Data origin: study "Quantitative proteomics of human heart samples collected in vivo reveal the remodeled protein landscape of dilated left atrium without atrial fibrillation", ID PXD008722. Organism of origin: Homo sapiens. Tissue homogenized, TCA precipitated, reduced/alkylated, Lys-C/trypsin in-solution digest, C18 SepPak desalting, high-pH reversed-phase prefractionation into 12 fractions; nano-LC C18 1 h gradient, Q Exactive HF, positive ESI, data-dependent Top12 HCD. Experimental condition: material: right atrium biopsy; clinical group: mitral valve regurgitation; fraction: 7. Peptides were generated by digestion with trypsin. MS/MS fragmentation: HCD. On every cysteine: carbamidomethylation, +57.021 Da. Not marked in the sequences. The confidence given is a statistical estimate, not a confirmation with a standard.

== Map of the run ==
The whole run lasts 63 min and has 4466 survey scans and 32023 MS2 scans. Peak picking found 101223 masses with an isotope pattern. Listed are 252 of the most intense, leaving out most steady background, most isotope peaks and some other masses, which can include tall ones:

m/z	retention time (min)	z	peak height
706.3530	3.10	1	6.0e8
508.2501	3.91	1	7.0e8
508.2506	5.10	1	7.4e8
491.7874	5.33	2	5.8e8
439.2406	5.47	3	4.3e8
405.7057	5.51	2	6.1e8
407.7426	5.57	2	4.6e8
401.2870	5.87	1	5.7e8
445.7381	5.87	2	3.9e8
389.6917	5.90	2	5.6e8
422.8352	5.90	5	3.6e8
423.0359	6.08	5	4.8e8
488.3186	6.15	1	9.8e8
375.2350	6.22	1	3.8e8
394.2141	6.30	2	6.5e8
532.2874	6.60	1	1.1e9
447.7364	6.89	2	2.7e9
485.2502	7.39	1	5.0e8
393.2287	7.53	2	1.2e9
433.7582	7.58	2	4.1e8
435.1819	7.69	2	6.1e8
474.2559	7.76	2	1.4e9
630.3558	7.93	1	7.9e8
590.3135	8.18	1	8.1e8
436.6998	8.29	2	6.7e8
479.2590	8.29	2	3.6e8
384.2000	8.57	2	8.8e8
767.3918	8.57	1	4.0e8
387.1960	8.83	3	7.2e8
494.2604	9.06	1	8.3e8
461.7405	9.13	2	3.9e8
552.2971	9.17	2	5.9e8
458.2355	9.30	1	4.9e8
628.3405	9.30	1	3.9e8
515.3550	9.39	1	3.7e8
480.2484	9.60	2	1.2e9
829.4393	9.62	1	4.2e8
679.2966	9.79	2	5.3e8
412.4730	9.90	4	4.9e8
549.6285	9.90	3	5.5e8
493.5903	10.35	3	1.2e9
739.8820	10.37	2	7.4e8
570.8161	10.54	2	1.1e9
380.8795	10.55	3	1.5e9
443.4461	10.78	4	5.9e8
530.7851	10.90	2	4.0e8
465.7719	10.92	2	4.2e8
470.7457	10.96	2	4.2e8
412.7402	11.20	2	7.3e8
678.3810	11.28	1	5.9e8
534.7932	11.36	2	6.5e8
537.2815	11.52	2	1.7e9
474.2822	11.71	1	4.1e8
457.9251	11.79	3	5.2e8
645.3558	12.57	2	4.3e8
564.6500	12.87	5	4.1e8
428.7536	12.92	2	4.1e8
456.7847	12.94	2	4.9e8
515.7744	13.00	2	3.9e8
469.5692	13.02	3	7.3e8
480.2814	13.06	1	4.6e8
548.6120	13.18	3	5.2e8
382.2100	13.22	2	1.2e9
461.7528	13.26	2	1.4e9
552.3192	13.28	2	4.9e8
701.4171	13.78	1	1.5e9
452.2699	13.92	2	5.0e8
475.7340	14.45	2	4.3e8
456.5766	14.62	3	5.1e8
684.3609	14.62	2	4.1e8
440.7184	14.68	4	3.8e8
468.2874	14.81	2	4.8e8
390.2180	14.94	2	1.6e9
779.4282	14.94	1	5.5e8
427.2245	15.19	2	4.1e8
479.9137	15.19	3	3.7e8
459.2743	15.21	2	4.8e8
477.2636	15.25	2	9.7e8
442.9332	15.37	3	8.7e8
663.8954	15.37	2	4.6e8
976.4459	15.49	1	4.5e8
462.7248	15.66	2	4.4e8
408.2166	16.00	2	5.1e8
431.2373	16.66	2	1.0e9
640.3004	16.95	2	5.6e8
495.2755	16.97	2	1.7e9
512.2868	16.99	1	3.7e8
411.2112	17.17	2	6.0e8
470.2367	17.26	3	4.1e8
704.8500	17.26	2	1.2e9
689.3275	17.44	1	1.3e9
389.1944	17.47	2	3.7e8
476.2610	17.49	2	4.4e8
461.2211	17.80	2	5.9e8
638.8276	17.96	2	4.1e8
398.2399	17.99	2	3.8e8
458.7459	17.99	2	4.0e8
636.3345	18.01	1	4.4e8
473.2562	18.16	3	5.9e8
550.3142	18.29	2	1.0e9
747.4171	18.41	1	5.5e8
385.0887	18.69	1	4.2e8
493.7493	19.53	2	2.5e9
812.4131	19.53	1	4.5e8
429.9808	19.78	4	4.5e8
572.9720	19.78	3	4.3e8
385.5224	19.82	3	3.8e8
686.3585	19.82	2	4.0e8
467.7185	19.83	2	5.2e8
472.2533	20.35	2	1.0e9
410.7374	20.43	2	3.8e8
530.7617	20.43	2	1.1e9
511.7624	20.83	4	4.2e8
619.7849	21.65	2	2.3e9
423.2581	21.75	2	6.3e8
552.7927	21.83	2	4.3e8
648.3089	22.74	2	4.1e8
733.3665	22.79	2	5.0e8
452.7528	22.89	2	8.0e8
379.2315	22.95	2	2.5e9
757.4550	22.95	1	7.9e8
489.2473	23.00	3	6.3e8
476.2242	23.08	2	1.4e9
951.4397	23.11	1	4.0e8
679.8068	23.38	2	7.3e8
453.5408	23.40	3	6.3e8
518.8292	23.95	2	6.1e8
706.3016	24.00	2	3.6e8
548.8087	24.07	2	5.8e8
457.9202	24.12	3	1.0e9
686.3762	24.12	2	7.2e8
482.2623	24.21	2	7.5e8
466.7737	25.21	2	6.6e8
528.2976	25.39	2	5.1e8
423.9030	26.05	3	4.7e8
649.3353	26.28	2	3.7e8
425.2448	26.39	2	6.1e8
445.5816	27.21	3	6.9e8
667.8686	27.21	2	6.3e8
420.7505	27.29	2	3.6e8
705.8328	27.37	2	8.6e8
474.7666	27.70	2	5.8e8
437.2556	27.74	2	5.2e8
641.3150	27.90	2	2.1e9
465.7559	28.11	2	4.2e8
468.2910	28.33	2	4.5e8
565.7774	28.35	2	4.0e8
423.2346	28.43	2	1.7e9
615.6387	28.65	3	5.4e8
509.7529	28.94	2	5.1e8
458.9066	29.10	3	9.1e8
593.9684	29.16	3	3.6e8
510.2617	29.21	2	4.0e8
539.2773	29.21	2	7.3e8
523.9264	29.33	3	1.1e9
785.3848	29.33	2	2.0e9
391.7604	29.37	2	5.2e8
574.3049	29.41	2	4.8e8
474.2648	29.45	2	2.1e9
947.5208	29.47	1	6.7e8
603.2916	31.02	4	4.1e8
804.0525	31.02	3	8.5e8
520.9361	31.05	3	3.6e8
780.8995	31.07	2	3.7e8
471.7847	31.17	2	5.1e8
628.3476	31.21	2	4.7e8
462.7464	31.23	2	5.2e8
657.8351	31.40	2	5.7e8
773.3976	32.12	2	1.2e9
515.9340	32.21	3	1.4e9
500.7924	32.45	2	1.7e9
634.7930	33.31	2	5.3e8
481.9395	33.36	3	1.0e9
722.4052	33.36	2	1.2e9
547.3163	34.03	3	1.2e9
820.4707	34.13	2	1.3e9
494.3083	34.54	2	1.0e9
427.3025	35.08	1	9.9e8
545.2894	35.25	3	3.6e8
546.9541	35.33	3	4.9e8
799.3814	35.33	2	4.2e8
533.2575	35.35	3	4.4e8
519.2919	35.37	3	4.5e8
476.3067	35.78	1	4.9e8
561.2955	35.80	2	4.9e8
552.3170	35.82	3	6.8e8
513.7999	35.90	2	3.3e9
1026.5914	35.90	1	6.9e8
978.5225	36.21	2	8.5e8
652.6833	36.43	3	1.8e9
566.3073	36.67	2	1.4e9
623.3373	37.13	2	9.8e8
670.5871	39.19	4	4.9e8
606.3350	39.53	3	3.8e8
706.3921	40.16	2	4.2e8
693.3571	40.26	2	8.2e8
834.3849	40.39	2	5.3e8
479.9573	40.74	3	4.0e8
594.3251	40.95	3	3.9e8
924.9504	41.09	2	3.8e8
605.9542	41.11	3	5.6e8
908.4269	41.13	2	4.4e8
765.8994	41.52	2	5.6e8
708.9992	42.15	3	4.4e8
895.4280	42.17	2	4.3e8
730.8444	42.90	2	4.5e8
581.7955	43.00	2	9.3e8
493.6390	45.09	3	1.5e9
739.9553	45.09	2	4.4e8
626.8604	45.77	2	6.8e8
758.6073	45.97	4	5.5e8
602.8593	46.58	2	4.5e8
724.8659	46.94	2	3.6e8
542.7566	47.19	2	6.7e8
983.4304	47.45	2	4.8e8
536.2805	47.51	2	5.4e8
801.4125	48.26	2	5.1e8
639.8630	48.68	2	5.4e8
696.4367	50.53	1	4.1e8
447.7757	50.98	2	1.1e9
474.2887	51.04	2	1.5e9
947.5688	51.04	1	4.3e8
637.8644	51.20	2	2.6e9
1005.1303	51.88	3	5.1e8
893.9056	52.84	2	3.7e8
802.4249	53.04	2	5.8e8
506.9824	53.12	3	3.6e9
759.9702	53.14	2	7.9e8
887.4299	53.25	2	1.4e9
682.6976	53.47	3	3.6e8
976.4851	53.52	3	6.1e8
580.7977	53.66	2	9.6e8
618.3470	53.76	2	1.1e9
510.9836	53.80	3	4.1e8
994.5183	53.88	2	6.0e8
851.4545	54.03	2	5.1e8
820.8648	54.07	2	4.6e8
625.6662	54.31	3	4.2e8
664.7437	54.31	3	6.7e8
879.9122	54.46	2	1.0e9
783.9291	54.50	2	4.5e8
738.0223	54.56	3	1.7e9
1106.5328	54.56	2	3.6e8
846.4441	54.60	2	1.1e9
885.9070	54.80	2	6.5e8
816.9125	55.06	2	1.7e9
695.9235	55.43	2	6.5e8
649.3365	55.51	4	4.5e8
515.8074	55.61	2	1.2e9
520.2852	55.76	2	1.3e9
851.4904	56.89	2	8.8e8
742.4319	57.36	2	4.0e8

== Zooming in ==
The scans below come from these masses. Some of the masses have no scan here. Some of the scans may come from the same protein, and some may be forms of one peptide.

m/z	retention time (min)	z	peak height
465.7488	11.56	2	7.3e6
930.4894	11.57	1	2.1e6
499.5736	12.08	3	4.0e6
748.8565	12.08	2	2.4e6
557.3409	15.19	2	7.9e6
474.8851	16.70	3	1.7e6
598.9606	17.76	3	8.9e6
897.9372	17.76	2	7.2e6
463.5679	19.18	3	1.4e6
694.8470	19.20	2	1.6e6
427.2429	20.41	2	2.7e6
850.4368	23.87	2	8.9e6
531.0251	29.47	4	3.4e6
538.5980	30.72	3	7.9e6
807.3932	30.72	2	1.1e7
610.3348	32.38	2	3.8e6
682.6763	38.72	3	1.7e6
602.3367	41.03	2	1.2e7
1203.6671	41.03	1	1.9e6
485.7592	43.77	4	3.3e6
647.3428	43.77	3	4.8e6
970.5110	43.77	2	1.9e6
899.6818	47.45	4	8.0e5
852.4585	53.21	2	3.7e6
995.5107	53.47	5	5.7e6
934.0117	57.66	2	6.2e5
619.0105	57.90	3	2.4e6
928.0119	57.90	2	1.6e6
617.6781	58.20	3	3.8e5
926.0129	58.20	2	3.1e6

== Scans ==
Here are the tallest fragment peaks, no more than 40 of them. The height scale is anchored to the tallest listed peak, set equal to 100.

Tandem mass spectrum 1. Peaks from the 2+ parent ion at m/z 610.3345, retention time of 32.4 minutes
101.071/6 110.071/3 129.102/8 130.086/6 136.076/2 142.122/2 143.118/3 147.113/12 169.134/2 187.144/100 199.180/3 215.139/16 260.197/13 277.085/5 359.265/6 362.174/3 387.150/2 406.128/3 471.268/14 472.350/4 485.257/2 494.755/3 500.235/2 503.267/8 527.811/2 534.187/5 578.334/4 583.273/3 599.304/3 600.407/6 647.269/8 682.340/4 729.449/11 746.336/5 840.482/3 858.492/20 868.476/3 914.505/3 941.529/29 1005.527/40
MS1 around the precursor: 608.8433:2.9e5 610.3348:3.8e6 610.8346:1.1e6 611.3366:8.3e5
Call: TIM[+15.9949]EEQLVLK, 99%
From: Complex I assembly factor ACAD9, mitochondrial (ACAD9, Q9H845)
Matched peaks: 147.113 = y1, 260.197 = y2, 359.265 = y3, 472.350 = y4, 600.407 = y5, 729.449 = y6, 858.492 = y7, 1005.527 = y8, 503.267 = y8(2+), 215.139 = b2, 362.174 = b3, 129.102 = y1-H2O, 130.086 = y1-NH3, 840.482 = y7-H2O, 941.529 = y8-CH4SO, 471.268 = y8-CH4SO(2+), 494.755 = y8-NH3(2+), 187.144 = a2, 578.334 = prec-CH4SO(2+), 277.085 = internal M[+15.9949]E, 387.150 = internal EEQ, 406.128 = internal M[+15.9949]EE, 500.235 = internal EEQL, 534.187 = internal M[+15.9949]EEQ, 101.071 = imm. Q

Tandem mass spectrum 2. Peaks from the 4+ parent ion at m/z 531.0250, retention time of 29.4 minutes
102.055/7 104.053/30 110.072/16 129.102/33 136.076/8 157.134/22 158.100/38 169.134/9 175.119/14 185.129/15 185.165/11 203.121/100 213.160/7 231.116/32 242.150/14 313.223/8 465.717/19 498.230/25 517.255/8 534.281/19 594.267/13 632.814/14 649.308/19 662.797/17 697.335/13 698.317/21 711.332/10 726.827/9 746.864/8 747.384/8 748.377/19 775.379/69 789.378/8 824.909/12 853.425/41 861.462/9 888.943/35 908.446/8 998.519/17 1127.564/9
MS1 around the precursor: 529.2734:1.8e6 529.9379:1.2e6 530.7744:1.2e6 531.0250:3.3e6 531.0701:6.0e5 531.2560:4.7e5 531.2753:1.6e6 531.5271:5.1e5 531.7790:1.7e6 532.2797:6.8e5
Call: MVLAGVGVEHEHLVDCARK picked at isotope +1, 99%
From: Mitochondrial-processing peptidase subunit alpha (PMPCA, Q10713)
Matched peaks: 534.281 = y4, 649.308 = y5, 748.377 = y6, 861.462 = y7, 998.519 = y8, 1127.564 = y9, 632.814 = y10(2+), 697.335 = y11(2+), 746.864 = y12(2+), 775.379 = y13(2+), 517.255 = y13(3+), 824.909 = y14(2+), 853.425 = y15(2+), 888.943 = y16(2+), 231.116 = b2, 129.102 = y1-H2O, 203.121 = a2, 157.134 = internal LA-CO, 185.129 = internal LA, 185.165 = internal VL-CO, 213.160 = internal VL, 242.150 = internal LAG, 102.055 = imm. E, 104.053 = imm. M, 110.072 = imm. H

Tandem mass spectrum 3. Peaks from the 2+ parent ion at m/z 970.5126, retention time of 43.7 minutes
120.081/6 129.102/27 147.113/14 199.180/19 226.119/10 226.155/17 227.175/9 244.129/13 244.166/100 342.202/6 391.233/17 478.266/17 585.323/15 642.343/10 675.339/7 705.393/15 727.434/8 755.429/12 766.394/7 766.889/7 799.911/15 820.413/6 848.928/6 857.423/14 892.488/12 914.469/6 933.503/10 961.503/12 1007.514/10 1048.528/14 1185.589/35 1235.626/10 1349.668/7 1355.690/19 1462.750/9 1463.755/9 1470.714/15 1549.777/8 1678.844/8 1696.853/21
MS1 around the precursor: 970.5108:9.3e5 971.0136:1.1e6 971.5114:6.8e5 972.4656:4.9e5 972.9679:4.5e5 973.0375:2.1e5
Call: IIDKN[+0.9840]GIHDLDNISFPK, 99%
From: Proteasome subunit beta type-2 (PSMB2, P49721)
Matched peaks: 147.113 = y1, 244.166 = y2, 391.233 = y3, 478.266 = y4, 705.393 = y6, 820.413 = y7, 933.503 = y8, 1048.528 = y9, 1185.589 = y10, 1355.690 = y12, 1470.714 = y13, 799.911 = y14(2+), 857.423 = y15(2+), 227.175 = b2, 342.202 = b3, 585.323 = b5, 642.343 = b6, 755.429 = b7, 892.488 = b8, 1007.514 = b9, 1235.626 = b11, 1349.668 = b12, 675.339 = b12(2+), 1462.750 = b13, 1549.777 = b14, 1696.853 = b15, 848.928 = b15(2+), 129.102 = y1-H2O, 226.155 = y2-H2O, 766.394 = b14-H2O(2+), 766.889 = b14-NH3(2+), 1678.844 = b15-H2O, 199.180 = a2, 727.434 = a7, 961.503 = prec-H2O(2+), 244.129 = internal DK, 120.081 = imm. F, 1463.755 = b13 M+1

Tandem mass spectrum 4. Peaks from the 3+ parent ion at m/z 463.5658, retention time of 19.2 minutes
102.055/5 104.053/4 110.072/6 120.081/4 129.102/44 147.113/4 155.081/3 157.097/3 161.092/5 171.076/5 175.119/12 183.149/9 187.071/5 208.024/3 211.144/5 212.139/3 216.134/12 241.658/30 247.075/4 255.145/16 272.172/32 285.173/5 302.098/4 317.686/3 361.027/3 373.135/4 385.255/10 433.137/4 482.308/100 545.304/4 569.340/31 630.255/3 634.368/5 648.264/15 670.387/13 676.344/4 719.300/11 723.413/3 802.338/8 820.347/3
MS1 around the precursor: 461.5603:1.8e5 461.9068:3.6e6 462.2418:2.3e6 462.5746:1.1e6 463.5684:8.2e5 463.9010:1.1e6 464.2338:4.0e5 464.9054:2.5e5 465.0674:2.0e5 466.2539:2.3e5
Call: SKMDGEATSPLPR, 99%
From: Pleckstrin homology-like domain family B member 1 (PHLDB1, Q86UU1)
Matched peaks: 175.119 = y1, 272.172 = y2, 385.255 = y3, 482.308 = y4, 241.658 = y4(2+), 569.340 = y5, 285.173 = y5(2+), 670.387 = y6, 216.134 = b2, 648.264 = b6, 719.300 = b7, 820.347 = b8, 255.145 = y2-NH3, 723.413 = y7-H2O, 630.255 = b6-H2O, 802.338 = b8-H2O, 183.149 = internal PL-CO, 187.071 = internal GE, 211.144 = internal PL, 247.075 = internal MD, 302.098 = internal DGE, 373.135 = internal DGEA, 433.137 = internal MDGE, 102.055 = imm. E, 104.053 = imm. M

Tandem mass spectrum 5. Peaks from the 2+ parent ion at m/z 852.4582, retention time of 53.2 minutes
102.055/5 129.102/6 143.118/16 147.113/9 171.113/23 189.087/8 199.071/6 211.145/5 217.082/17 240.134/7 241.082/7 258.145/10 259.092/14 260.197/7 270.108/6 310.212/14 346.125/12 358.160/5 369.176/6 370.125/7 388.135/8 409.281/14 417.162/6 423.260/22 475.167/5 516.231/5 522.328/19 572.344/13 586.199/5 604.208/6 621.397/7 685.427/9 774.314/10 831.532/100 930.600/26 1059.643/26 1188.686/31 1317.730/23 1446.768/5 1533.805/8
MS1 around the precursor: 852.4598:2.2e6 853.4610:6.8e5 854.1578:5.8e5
Call: VASEEEEVPLVVYLK, 99%
From: Synaptopodin (SYNPO, Q8N3V7)
Matched peaks: 147.113 = y1, 260.197 = y2, 423.260 = y3, 522.328 = y4, 621.397 = y5, 831.532 = y7, 930.600 = y8, 1059.643 = y9, 1188.686 = y10, 1317.730 = y11, 1446.768 = y12, 1533.805 = y13, 171.113 = b2, 258.145 = b3, 516.231 = b5, 774.314 = b7, 129.102 = y1-H2O, 240.134 = b3-H2O, 369.176 = b4-H2O, 143.118 = a2, 189.087 = internal SE-CO, 199.071 = internal SE-H2O, 211.145 = internal PL, 217.082 = internal SE, 241.082 = internal EE-H2O, 259.092 = internal EE, 310.212 = internal VPL, 346.125 = internal SEE, 358.160 = internal EEV, 370.125 = internal EEE-H2O, 388.135 = internal EEE, 409.281 = internal VPLV, 417.162 = internal ASEE, 475.167 = internal SEEE, 572.344 = internal PLVVY, 685.427 = internal PLVVYL, 102.055 = imm. E

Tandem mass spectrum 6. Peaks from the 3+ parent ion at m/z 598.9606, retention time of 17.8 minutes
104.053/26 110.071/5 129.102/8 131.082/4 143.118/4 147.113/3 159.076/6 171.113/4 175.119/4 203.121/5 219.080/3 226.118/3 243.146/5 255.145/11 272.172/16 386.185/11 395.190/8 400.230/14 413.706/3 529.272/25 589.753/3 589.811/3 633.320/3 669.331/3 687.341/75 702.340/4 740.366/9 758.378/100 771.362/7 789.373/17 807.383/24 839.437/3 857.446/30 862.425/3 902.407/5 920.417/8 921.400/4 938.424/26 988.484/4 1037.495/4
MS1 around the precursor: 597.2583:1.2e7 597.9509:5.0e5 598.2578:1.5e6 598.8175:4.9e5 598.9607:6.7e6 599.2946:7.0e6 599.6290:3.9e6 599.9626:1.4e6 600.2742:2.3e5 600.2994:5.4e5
Call: NKTSTTSSMVASAEQPR, 95%
From: Protein phosphatase inhibitor 2 family member B (PPP1R2B, Q6NXS1) (or a close relative)
Matched peaks: 175.119 = y1, 272.172 = y2, 400.230 = y3, 529.272 = y4, 687.341 = y6, 758.378 = y7, 857.446 = y8, 988.484 = y9, 243.146 = b2, 633.320 = b6, 807.383 = b8, 938.424 = b9, 1037.495 = b10, 255.145 = y2-NH3, 669.331 = y6-H2O, 740.366 = y7-H2O, 839.437 = y8-H2O, 226.118 = b2-NH3, 702.340 = b7-H2O, 789.373 = b8-H2O, 395.190 = b8-H2O(2+), 920.417 = b9-H2O, 921.400 = b9-NH3, 131.082 = internal AS-CO, 143.118 = internal VA-CO, 159.076 = internal AS, 171.113 = internal VA, 219.080 = internal SM, 104.053 = imm. M

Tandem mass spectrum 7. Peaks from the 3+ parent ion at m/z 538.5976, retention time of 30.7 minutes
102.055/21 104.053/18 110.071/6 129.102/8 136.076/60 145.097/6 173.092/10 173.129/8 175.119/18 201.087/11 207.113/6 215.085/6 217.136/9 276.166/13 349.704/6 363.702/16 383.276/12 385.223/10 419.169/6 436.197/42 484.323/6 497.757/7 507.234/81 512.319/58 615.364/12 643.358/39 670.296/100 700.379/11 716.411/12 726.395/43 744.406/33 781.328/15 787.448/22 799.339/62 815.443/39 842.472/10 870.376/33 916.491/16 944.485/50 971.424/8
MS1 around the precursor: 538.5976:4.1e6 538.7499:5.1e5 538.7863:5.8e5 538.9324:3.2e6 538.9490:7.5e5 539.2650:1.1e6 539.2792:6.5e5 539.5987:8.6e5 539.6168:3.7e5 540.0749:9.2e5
Call: RLIEMTAEYACTR, 99%
From: Complex I assembly factor ACAD9, mitochondrial (ACAD9, Q9H845)
Matched peaks: 175.119 = y1, 276.166 = y2, 436.197 = y3, 507.234 = y4, 670.296 = y5, 799.339 = y6, 870.376 = y7, 971.424 = y8, 383.276 = b3, 512.319 = b4, 643.358 = b5, 744.406 = b6, 815.443 = b7, 944.485 = b8, 419.169 = y3-NH3, 781.328 = y6-H2O, 726.395 = b6-H2O, 363.702 = b6-H2O(2+), 484.323 = a4, 615.364 = a5, 716.411 = a6, 787.448 = a7, 916.491 = a8, 145.097 = internal TA-CO, 173.092 = internal TA, 201.087 = internal AE, 102.055 = imm. E, 104.053 = imm. M, 136.076 = imm. Y

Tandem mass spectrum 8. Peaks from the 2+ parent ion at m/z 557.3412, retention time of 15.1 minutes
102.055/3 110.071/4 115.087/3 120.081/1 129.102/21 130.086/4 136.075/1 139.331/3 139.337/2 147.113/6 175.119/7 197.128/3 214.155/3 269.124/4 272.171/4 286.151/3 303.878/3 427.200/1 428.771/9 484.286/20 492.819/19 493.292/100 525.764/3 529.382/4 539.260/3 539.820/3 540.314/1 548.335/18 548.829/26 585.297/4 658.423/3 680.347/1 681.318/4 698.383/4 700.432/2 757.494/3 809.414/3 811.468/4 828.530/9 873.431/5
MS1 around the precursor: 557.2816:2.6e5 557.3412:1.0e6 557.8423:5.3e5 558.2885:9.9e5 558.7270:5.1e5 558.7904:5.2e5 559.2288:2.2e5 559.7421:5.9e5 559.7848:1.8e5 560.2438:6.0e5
Call: ERAVELLRK, 99%
From: Proteasome subunit beta type-2 (PSMB2, P49721)
Matched peaks: 147.113 = y1, 529.382 = y4, 658.423 = y5, 757.494 = y6, 828.530 = y7, 492.819 = y8(2+), 286.151 = b2, 585.297 = b5, 698.383 = b6, 811.468 = b7, 484.286 = b8(2+), 129.102 = y1-H2O, 130.086 = y1-NH3, 269.124 = b2-NH3, 102.055 = a1, 548.335 = prec-H2O(2+), 548.829 = prec-NH3(2+)

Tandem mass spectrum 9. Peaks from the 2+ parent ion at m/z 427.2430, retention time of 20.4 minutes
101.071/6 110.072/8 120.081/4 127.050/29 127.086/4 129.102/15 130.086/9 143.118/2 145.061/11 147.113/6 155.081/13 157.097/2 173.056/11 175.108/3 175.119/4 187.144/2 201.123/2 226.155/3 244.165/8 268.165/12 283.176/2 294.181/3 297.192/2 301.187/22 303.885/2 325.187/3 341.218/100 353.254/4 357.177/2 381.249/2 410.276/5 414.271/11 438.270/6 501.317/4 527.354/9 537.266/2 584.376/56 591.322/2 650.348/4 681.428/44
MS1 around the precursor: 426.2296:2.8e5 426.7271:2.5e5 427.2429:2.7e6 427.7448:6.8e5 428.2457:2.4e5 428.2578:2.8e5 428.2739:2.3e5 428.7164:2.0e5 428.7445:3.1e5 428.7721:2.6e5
Call: GDPGLIGPK, 99%
From: Adiponectin (ADIPOQ, Q15848)
Matched peaks: 147.113 = y1, 244.165 = y2, 301.187 = y3, 414.271 = y4, 527.354 = y5, 584.376 = y6, 681.428 = y7, 341.218 = y7(2+), 173.056 = b2, 129.102 = y1-H2O, 130.086 = y1-NH3, 226.155 = y2-H2O, 283.176 = y3-H2O, 145.061 = a2, 127.086 = internal PG-CO, 155.081 = internal PG, 268.165 = internal PGL, 381.249 = internal PGLI, 438.270 = internal PGLIG

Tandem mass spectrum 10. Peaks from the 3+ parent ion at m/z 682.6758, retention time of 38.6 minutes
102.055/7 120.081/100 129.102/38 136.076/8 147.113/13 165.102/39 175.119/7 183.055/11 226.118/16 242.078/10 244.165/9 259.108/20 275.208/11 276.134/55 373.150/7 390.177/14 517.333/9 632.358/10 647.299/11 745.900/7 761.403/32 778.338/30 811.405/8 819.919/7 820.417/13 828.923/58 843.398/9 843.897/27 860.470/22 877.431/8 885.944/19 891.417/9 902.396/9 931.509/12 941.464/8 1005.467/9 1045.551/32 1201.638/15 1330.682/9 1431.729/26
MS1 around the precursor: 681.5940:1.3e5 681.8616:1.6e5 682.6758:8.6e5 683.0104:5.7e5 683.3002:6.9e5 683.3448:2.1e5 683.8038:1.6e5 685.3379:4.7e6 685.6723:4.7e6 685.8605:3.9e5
Call: FQNPQTEGVNAVEDEIKK, 99%
From: AP2-associated protein kinase 1 (AAK1, Q2M2I8)
Matched peaks: 147.113 = y1, 275.208 = y2, 517.333 = y4, 632.358 = y5, 761.403 = y6, 860.470 = y7, 931.509 = y8, 1045.551 = y9, 1201.638 = y11, 1330.682 = y12, 1431.729 = y13, 828.923 = y15(2+), 885.944 = y16(2+), 276.134 = b2, 390.177 = b3, 902.396 = b8, 129.102 = y1-H2O, 819.919 = y15-H2O(2+), 820.417 = y15-NH3(2+), 877.431 = y16-NH3(2+), 259.108 = b2-NH3, 373.150 = b3-NH3, 226.118 = internal PQ, 102.055 = imm. E, 120.081 = imm. F
Looks chimeric with: GSTDNLMDDIER (2+, m/z 683.30): 175.119 = y1, 647.299 = y5, 778.338 = y6, 891.417 = y7, 1005.467 = y8

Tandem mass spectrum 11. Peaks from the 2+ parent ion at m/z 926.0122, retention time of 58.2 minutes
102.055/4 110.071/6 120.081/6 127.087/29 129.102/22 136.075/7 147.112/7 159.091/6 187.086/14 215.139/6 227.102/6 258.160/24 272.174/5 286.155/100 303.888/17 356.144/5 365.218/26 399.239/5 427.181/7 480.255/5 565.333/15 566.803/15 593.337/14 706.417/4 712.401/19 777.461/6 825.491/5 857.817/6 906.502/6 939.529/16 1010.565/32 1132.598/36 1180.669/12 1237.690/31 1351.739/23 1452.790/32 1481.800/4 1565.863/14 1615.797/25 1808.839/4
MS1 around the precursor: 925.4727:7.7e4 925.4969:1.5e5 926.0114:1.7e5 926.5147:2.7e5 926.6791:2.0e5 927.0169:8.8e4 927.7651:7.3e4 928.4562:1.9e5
Call: VWITNGGLANIFTVFAK, 99%
From: Complex I assembly factor ACAD9, mitochondrial (ACAD9, Q9H845)
Matched peaks: 147.112 = y1, 365.218 = y3, 565.333 = y5, 712.401 = y6, 825.491 = y7, 939.529 = y8, 1010.565 = y9, 1180.669 = y11, 1237.690 = y12, 1351.739 = y13, 1452.790 = y14, 1565.863 = y15, 286.155 = b2, 399.239 = b3, 129.102 = y1-H2O, 258.160 = a2, 215.139 = internal IT, 120.081 = imm. F, 159.091 = imm. W

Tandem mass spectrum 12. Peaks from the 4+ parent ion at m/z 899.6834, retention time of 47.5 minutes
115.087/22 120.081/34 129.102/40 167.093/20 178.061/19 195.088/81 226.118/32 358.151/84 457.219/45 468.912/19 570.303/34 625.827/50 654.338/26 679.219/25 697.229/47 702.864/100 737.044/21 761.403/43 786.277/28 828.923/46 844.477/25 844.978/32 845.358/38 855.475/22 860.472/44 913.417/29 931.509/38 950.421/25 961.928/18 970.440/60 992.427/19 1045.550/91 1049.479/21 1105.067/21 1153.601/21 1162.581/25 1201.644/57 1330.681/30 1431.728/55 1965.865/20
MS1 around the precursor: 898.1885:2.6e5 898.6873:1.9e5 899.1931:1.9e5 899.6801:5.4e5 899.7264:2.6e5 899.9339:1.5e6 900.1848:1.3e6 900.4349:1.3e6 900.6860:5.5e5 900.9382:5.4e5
Compared with scan 10, the neutral mass is about 1549.70 Da heavier. Shared peaks include that scan's y6, y7, y8, y9, y11, y12, y13 and y15(2+).
Call: GHYVLCDFGSATNKFQNPQTEGVNAVEDEIKK, 90%
From: AP2-associated protein kinase 1 (AAK1, Q2M2I8)
Matched peaks: 761.403 = y6, 860.472 = y7, 931.509 = y8, 1045.550 = y9, 1201.644 = y11, 1330.681 = y12, 1431.728 = y13, 828.923 = y15(2+), 195.088 = b2, 358.151 = b3, 457.219 = b4, 570.303 = b5, 845.358 = b7, 992.427 = b8, 913.417 = b16(2+), 970.440 = b17(2+), 129.102 = y1-H2O, 961.928 = b17-NH3(2+), 167.093 = a2, 226.118 = internal PQ, 120.081 = imm. F

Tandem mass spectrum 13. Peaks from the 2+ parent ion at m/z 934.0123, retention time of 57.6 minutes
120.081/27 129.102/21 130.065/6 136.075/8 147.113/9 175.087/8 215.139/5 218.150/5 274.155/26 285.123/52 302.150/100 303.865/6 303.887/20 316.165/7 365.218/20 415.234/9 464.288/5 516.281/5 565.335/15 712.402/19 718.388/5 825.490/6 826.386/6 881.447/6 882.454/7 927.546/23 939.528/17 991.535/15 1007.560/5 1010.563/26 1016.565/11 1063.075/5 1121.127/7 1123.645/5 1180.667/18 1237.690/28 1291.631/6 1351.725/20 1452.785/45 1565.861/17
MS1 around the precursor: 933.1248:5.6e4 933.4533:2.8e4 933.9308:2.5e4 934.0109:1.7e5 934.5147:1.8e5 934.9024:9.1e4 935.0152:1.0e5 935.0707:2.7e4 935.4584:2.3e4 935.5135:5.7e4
Relative to scan 11, the neutral mass is about 16.00 Da heavier. Shared peaks include that scan's y7, y8, y9, y11, y12, y13, y14 and y15. Moved by the same mass: that scan's b2 to 302.150, b3 to 415.234.
Call: VW[+15.9949]ITNGGLANIFTVFAK, 75%
From: Complex I assembly factor ACAD9, mitochondrial (ACAD9, Q9H845), if the peptide is right
Matched peaks: 147.113 = y1, 218.150 = y2, 365.218 = y3, 464.288 = y4, 565.335 = y5, 712.402 = y6, 825.490 = y7, 939.528 = y8, 1010.563 = y9, 1123.645 = y10, 1180.667 = y11, 1237.690 = y12, 1351.725 = y13, 1452.785 = y14, 1565.861 = y15, 302.150 = b2, 415.234 = b3, 516.281 = b4, 129.102 = y1-H2O, 718.388 = y14-NH3(2+), 274.155 = a2, 215.139 = internal IT, 316.165 = internal W[+15.9949]I, 120.081 = imm. F

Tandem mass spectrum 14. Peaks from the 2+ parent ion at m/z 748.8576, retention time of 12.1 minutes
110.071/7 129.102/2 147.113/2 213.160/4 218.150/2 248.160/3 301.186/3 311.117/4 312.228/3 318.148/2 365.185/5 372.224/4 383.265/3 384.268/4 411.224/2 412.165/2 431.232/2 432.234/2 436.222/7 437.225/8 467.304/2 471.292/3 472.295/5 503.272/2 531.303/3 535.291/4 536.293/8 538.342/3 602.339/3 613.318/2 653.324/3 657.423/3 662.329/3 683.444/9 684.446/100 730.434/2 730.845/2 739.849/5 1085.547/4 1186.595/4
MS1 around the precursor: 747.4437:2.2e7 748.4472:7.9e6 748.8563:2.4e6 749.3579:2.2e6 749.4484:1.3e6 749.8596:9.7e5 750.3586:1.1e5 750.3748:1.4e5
Call: [+42.0106]-MHTTQKDTTYTK, 99%
From: RNA-binding protein 24 (RBM24, Q9BX46)
Matched peaks: 147.113 = y1, 248.160 = y2, 411.224 = y3, 613.318 = y5, 1085.547 = y9, 1186.595 = y10, 662.329 = y11(2+), 311.117 = b2, 412.165 = b3, 129.102 = y1-H2O, 653.324 = y11-H2O(2+), 739.849 = prec-H2O(2+), 110.071 = imm. H

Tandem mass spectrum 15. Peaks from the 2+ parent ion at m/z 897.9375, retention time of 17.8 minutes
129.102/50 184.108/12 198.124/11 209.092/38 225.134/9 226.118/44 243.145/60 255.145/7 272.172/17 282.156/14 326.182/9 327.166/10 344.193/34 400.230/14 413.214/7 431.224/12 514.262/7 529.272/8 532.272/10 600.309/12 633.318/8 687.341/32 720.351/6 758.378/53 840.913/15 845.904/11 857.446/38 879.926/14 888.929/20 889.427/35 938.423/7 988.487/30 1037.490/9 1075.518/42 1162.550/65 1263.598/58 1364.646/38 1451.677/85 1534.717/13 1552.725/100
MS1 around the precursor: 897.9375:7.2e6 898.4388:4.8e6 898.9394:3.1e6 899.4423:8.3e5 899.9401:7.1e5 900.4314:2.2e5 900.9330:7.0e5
Same neutral mass as scan 6, in a different charge state and at about the same time. Shared peaks include scan 6's b10, y2, y3, y4, y6, y7, y8 and y9.
Call: NKTSTTSSMVASAEQPR, 99%
From: Protein phosphatase inhibitor 2 family member B (PPP1R2B, Q6NXS1) (or a close relative)
Matched peaks: 272.172 = y2, 400.230 = y3, 529.272 = y4, 600.309 = y5, 687.341 = y6, 758.378 = y7, 857.446 = y8, 988.487 = y9, 1075.518 = y10, 1162.550 = y11, 1263.598 = y12, 1364.646 = y13, 1451.677 = y14, 1552.725 = y15, 840.913 = y16(2+), 243.145 = b2, 344.193 = b3, 431.224 = b4, 532.272 = b5, 633.318 = b6, 720.351 = b7, 938.423 = b9, 1037.490 = b10, 255.145 = y2-NH3, 1534.717 = y15-H2O, 225.134 = b2-H2O, 226.118 = b2-NH3, 326.182 = b3-H2O, 327.166 = b3-NH3, 413.214 = b4-H2O, 514.262 = b5-H2O, 888.929 = prec-H2O(2+), 889.427 = prec-NH3(2+)

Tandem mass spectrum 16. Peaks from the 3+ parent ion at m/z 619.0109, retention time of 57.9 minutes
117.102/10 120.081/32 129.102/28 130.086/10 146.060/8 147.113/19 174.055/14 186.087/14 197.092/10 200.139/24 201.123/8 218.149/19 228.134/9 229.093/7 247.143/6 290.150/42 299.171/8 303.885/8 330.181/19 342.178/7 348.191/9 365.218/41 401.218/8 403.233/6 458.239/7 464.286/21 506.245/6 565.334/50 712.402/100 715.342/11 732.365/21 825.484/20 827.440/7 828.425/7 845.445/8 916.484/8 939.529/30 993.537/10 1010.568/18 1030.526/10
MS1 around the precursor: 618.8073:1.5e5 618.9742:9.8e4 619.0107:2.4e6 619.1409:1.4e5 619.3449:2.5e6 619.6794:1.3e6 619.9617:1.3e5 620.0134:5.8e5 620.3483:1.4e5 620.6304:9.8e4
Relative to scan 11, the neutral mass is about 4.00 Da heavier. The peaks in common include scan 11's y1, y3, y5, y6, y7, y8 and y9. Moved by the same mass: that scan's b2 to 290.150, b3 to 403.233.
Call: VW[+3.9949]ITNGGLANIFTVFAK, 90%
From: Complex I assembly factor ACAD9, mitochondrial (ACAD9, Q9H845)
Matched peaks: 147.113 = y1, 218.149 = y2, 365.218 = y3, 464.286 = y4, 565.334 = y5, 712.402 = y6, 825.484 = y7, 939.529 = y8, 1010.568 = y9, 290.150 = b2, 403.233 = b3, 732.365 = b7, 845.445 = b8, 916.484 = b9, 1030.526 = b10, 129.102 = y1-H2O, 130.086 = y1-NH3, 200.139 = y2-H2O, 201.123 = y2-NH3, 348.191 = y3-NH3, 993.537 = y9-NH3, 715.342 = b7-NH3, 827.440 = b8-H2O, 828.425 = b8-NH3, 186.087 = internal AN, 228.134 = internal NI, 229.093 = internal NGG, 247.143 = internal VF, 299.171 = internal LAN, 342.178 = internal NGGL, 120.081 = imm. F

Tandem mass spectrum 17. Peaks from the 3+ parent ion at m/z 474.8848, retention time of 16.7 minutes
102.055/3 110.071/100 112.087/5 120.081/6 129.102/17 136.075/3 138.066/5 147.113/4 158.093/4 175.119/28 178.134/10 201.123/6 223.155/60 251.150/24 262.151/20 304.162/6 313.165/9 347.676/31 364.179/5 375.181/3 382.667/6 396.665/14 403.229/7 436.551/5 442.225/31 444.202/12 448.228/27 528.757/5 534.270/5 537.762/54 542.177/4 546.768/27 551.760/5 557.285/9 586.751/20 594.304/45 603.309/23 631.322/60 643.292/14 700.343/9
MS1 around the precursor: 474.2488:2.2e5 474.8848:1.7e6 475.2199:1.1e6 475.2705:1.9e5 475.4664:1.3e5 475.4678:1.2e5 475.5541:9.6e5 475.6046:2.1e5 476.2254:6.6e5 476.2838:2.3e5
Call: HIMSRS[+79.9663]PMVER, 98%
From: Synaptopodin (SYNPO, Q8N3V7)
Matched peaks: 175.119 = y1, 304.162 = y2, 403.229 = y3, 534.270 = y4, 631.322 = y5, 586.751 = y9(2+), 643.292 = y10(2+), 251.150 = b2, 313.165 = b5(2+), 396.665 = b6(2+), 158.093 = y1-NH3, 700.343 = y6-H3PO4, 537.762 = y9-H3PO4(2+), 594.304 = y10-H3PO4(2+), 364.179 = b3-H2O, 347.676 = b6-H3PO4(2+), 223.155 = a2, 442.225 = prec-H3PO4(3+), 375.181 = internal MSR, 542.177 = internal MSRS[+79.9663], 102.055 = imm. E, 110.071 = imm. H, 112.087 = imm. R-NH3

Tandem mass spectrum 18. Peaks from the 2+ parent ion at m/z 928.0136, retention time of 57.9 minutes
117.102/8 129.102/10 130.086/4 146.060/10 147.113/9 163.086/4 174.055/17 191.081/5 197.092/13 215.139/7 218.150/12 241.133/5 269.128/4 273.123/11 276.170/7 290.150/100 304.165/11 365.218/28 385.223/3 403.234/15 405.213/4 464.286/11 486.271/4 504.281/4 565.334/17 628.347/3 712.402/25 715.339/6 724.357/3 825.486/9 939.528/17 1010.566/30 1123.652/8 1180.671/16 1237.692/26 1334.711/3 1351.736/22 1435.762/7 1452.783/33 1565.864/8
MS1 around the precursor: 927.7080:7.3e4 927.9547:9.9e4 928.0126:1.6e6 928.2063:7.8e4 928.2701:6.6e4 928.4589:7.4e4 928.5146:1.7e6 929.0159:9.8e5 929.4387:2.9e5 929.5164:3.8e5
The same neutral mass as scan 16, in a different charge state and at about the same time. Shared peaks include that scan's y2, y3, y4, y5, y6, y7, y8 and y9.
Call: VW[+3.9949]ITNGGLANIFTVFAK, 85%; or W[+3.9949]VITNGGLANIFTVFAK, 5%
The peaks leave doubt about the order of one residue pair.
From: Complex I assembly factor ACAD9, mitochondrial (ACAD9, Q9H845)
Matched peaks, taking the likeliest candidate: 147.113 = y1, 218.150 = y2, 365.218 = y3, 464.286 = y4, 565.334 = y5, 712.402 = y6, 825.486 = y7, 939.528 = y8, 1010.566 = y9, 1123.652 = y10, 1180.671 = y11, 1237.692 = y12, 1351.736 = y13, 1452.783 = y14, 1565.864 = y15, 290.150 = b2, 403.234 = b3, 504.281 = b4, 129.102 = y1-H2O, 130.086 = y1-NH3, 1334.711 = y13-NH3, 1435.762 = y14-NH3, 385.223 = b3-H2O, 486.271 = b4-H2O, 715.339 = b7-NH3, 215.139 = internal IT, 276.170 = internal W[+3.9949]I-CO, 304.165 = internal W[+3.9949]I, 405.213 = internal W[+3.9949]IT

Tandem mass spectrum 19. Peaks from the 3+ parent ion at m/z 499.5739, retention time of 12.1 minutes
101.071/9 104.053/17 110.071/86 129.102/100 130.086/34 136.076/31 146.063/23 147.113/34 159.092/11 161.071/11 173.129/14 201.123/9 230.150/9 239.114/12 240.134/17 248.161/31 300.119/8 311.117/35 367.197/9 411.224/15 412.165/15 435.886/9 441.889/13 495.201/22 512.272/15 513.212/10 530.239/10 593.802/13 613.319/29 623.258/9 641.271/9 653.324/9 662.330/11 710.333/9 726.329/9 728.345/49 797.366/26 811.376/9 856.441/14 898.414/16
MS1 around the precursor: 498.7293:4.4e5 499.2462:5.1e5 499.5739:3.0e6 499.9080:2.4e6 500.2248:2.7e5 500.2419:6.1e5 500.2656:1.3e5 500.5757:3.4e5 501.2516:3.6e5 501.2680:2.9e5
Same neutral mass as scan 14, in a different charge state and at about the same time. Recurring here: scan 14's b2, b3, y1, y2, y3, y5 and y11(2+).
Call: [+42.0106]-MHTTQKDTTYTK, 99%
From: RNA-binding protein 24 (RBM24, Q9BX46)
Matched peaks: 147.113 = y1, 248.161 = y2, 411.224 = y3, 512.272 = y4, 613.319 = y5, 728.345 = y6, 856.441 = y7, 593.802 = y10(2+), 662.330 = y11(2+), 441.889 = y11(3+), 311.117 = b2, 412.165 = b3, 513.212 = b4, 641.271 = b5, 129.102 = y1-H2O, 130.086 = y1-NH3, 230.150 = y2-H2O, 710.333 = y6-H2O, 653.324 = y11-H2O(2+), 495.201 = b4-H2O, 623.258 = b5-H2O, 146.063 = a1, 239.114 = internal HT, 101.071 = imm. Q, 104.053 = imm. M, 110.071 = imm. H, 136.076 = imm. Y

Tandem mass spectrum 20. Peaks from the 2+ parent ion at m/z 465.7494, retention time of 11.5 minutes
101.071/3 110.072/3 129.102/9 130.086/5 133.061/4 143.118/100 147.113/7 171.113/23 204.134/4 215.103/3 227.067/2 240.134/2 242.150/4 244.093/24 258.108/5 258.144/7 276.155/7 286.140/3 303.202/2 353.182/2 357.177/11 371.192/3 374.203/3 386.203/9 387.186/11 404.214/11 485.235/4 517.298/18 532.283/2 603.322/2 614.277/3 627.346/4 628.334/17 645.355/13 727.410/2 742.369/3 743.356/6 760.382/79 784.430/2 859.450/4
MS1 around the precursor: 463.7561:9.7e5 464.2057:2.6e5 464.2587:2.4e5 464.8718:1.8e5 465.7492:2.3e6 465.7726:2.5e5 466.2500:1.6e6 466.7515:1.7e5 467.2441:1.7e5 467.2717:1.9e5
Call: AVDQLQEK, 99%
From: Pleckstrin homology-like domain family B member 1 (PHLDB1, Q86UU1)
Matched peaks: 147.113 = y1, 276.155 = y2, 404.214 = y3, 517.298 = y4, 645.355 = y5, 760.382 = y6, 859.450 = y7, 171.113 = b2, 286.140 = b3, 129.102 = y1-H2O, 130.086 = y1-NH3, 386.203 = y3-H2O, 387.186 = y3-NH3, 627.346 = y5-H2O, 628.334 = y5-NH3, 742.369 = y6-H2O, 743.356 = y6-NH3, 143.118 = a2, 258.144 = a3, 215.103 = internal VD, 242.150 = internal QL, 244.093 = internal DQ, 258.108 = internal QE, 353.182 = internal LQE-H2O, 357.177 = internal DQL, 371.192 = internal LQE, 485.235 = internal DQLQ, 101.071 = imm. Q

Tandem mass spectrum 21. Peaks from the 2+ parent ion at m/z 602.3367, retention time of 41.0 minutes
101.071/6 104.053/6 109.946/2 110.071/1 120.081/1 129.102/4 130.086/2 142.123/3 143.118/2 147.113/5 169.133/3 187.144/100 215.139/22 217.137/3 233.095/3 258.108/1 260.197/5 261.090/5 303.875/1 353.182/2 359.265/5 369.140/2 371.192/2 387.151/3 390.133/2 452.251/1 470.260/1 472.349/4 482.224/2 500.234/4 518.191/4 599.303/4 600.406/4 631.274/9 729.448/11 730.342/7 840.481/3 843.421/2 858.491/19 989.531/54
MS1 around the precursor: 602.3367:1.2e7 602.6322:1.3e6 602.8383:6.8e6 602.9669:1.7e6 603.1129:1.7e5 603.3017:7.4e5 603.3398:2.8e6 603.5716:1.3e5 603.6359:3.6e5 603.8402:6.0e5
Compared with scan 1, this peptide measures about 16.00 Da lighter. Recurring here: that scan's b2, y1, y2, y3, y4, y5, y6 and y7. Shifted by that mass: scan 1's y8 to 989.531.
Call: TIMEEQLVLK, 99%
From: Complex I assembly factor ACAD9, mitochondrial (ACAD9, Q9H845)
Matched peaks: 147.113 = y1, 260.197 = y2, 359.265 = y3, 472.349 = y4, 600.406 = y5, 729.448 = y6, 858.491 = y7, 989.531 = y8, 215.139 = b2, 129.102 = y1-H2O, 130.086 = y1-NH3, 840.481 = y7-H2O, 187.144 = a2, 233.095 = internal ME-CO, 258.108 = internal EQ, 261.090 = internal ME, 353.182 = internal EQL-H2O, 369.140 = internal EEQ-H2O, 371.192 = internal EQL, 387.151 = internal EEQ, 390.133 = internal MEE, 470.260 = internal EQLV, 500.234 = internal EEQL, 518.191 = internal MEEQ, 101.071 = imm. Q, 104.053 = imm. M

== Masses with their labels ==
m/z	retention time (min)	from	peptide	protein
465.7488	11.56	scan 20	AVDQLQEK	PHLDB1
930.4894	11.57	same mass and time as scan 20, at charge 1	AVDQLQEK	PHLDB1
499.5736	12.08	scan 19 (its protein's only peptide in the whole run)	[+42.0106]-MHTTQKDTTYTK	RBM24 (rests on one peptide)
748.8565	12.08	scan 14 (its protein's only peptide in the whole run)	[+42.0106]-MHTTQKDTTYTK	RBM24 (rests on one peptide)
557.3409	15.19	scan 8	ERAVELLRK	PSMB2
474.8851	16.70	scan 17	HIMSRS[+79.9663]PMVER	SYNPO
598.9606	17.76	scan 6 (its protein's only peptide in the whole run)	NKTSTTSSMVASAEQPR	PPP1R2B (or a close relative) (rests on one peptide)
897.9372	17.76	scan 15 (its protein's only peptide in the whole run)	NKTSTTSSMVASAEQPR	PPP1R2B (or a close relative) (rests on one peptide)
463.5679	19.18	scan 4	SKMDGEATSPLPR	PHLDB1
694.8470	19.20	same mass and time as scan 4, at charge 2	SKMDGEATSPLPR	PHLDB1
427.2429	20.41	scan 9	GDPGLIGPK	ADIPOQ
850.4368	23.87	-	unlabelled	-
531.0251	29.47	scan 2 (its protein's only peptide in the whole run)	MVLAGVGVEHEHLVDCARK picked at isotope +1	PMPCA (rests on one peptide)
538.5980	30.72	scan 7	RLIEMTAEYACTR	ACAD9
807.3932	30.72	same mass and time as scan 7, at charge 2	RLIEMTAEYACTR	ACAD9
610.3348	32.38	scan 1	TIM[+15.9949]EEQLVLK	ACAD9
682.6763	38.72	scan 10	FQNPQTEGVNAVEDEIKK	AAK1
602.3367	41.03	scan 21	TIMEEQLVLK	ACAD9
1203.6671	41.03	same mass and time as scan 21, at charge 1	TIMEEQLVLK	ACAD9
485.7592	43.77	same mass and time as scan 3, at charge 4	IIDKN[+0.9840]GIHDLDNISFPK	PSMB2
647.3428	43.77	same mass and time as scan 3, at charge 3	IIDKN[+0.9840]GIHDLDNISFPK	PSMB2
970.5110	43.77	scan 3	IIDKN[+0.9840]GIHDLDNISFPK	PSMB2
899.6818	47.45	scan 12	GHYVLCDFGSATNKFQNPQTEGVNAVEDEIKK	AAK1
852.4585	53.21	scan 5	VASEEEEVPLVVYLK	SYNPO
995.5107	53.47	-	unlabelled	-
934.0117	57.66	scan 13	VW[+15.9949]ITNGGLANIFTVFAK (uncertain)	ACAD9, if the peptide is right
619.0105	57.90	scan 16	VW[+3.9949]ITNGGLANIFTVFAK	ACAD9
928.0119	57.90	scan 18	VW[+3.9949]ITNGGLANIFTVFAK	ACAD9
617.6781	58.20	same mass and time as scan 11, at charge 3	VWITNGGLANIFTVFAK	ACAD9
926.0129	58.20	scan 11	VWITNGGLANIFTVFAK	ACAD9

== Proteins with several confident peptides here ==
- Scans 1, 7, 11, 16, 18 and 21: 3 peptides of Complex I assembly factor ACAD9, mitochondrial (ACAD9, Q9H845). These scans cover residues 212-228, 317-329 and 522-531 of its 621 residues. Scan 13 may belong here too.
- Scans 3 and 8: 2 peptides of Proteasome subunit beta type-2 (PSMB2, P49721). These scans cover residues 154-162 and 182-198 of its 201 residues.
- Scans 4 and 20: 2 peptides of Pleckstrin homology-like domain family B member 1 (PHLDB1, Q86UU1). These scans cover residues 772-779 and 963-975 of its 1377 residues.
- Scans 5 and 17: 2 peptides of Synaptopodin (SYNPO, Q8N3V7). These scans cover residues 261-275 and 531-541 of its 929 residues.
- Scans 10 and 12: 2 peptides of AP2-associated protein kinase 1 (AAK1, Q2M2I8). These scans cover residues 188-219 of its 961 residues.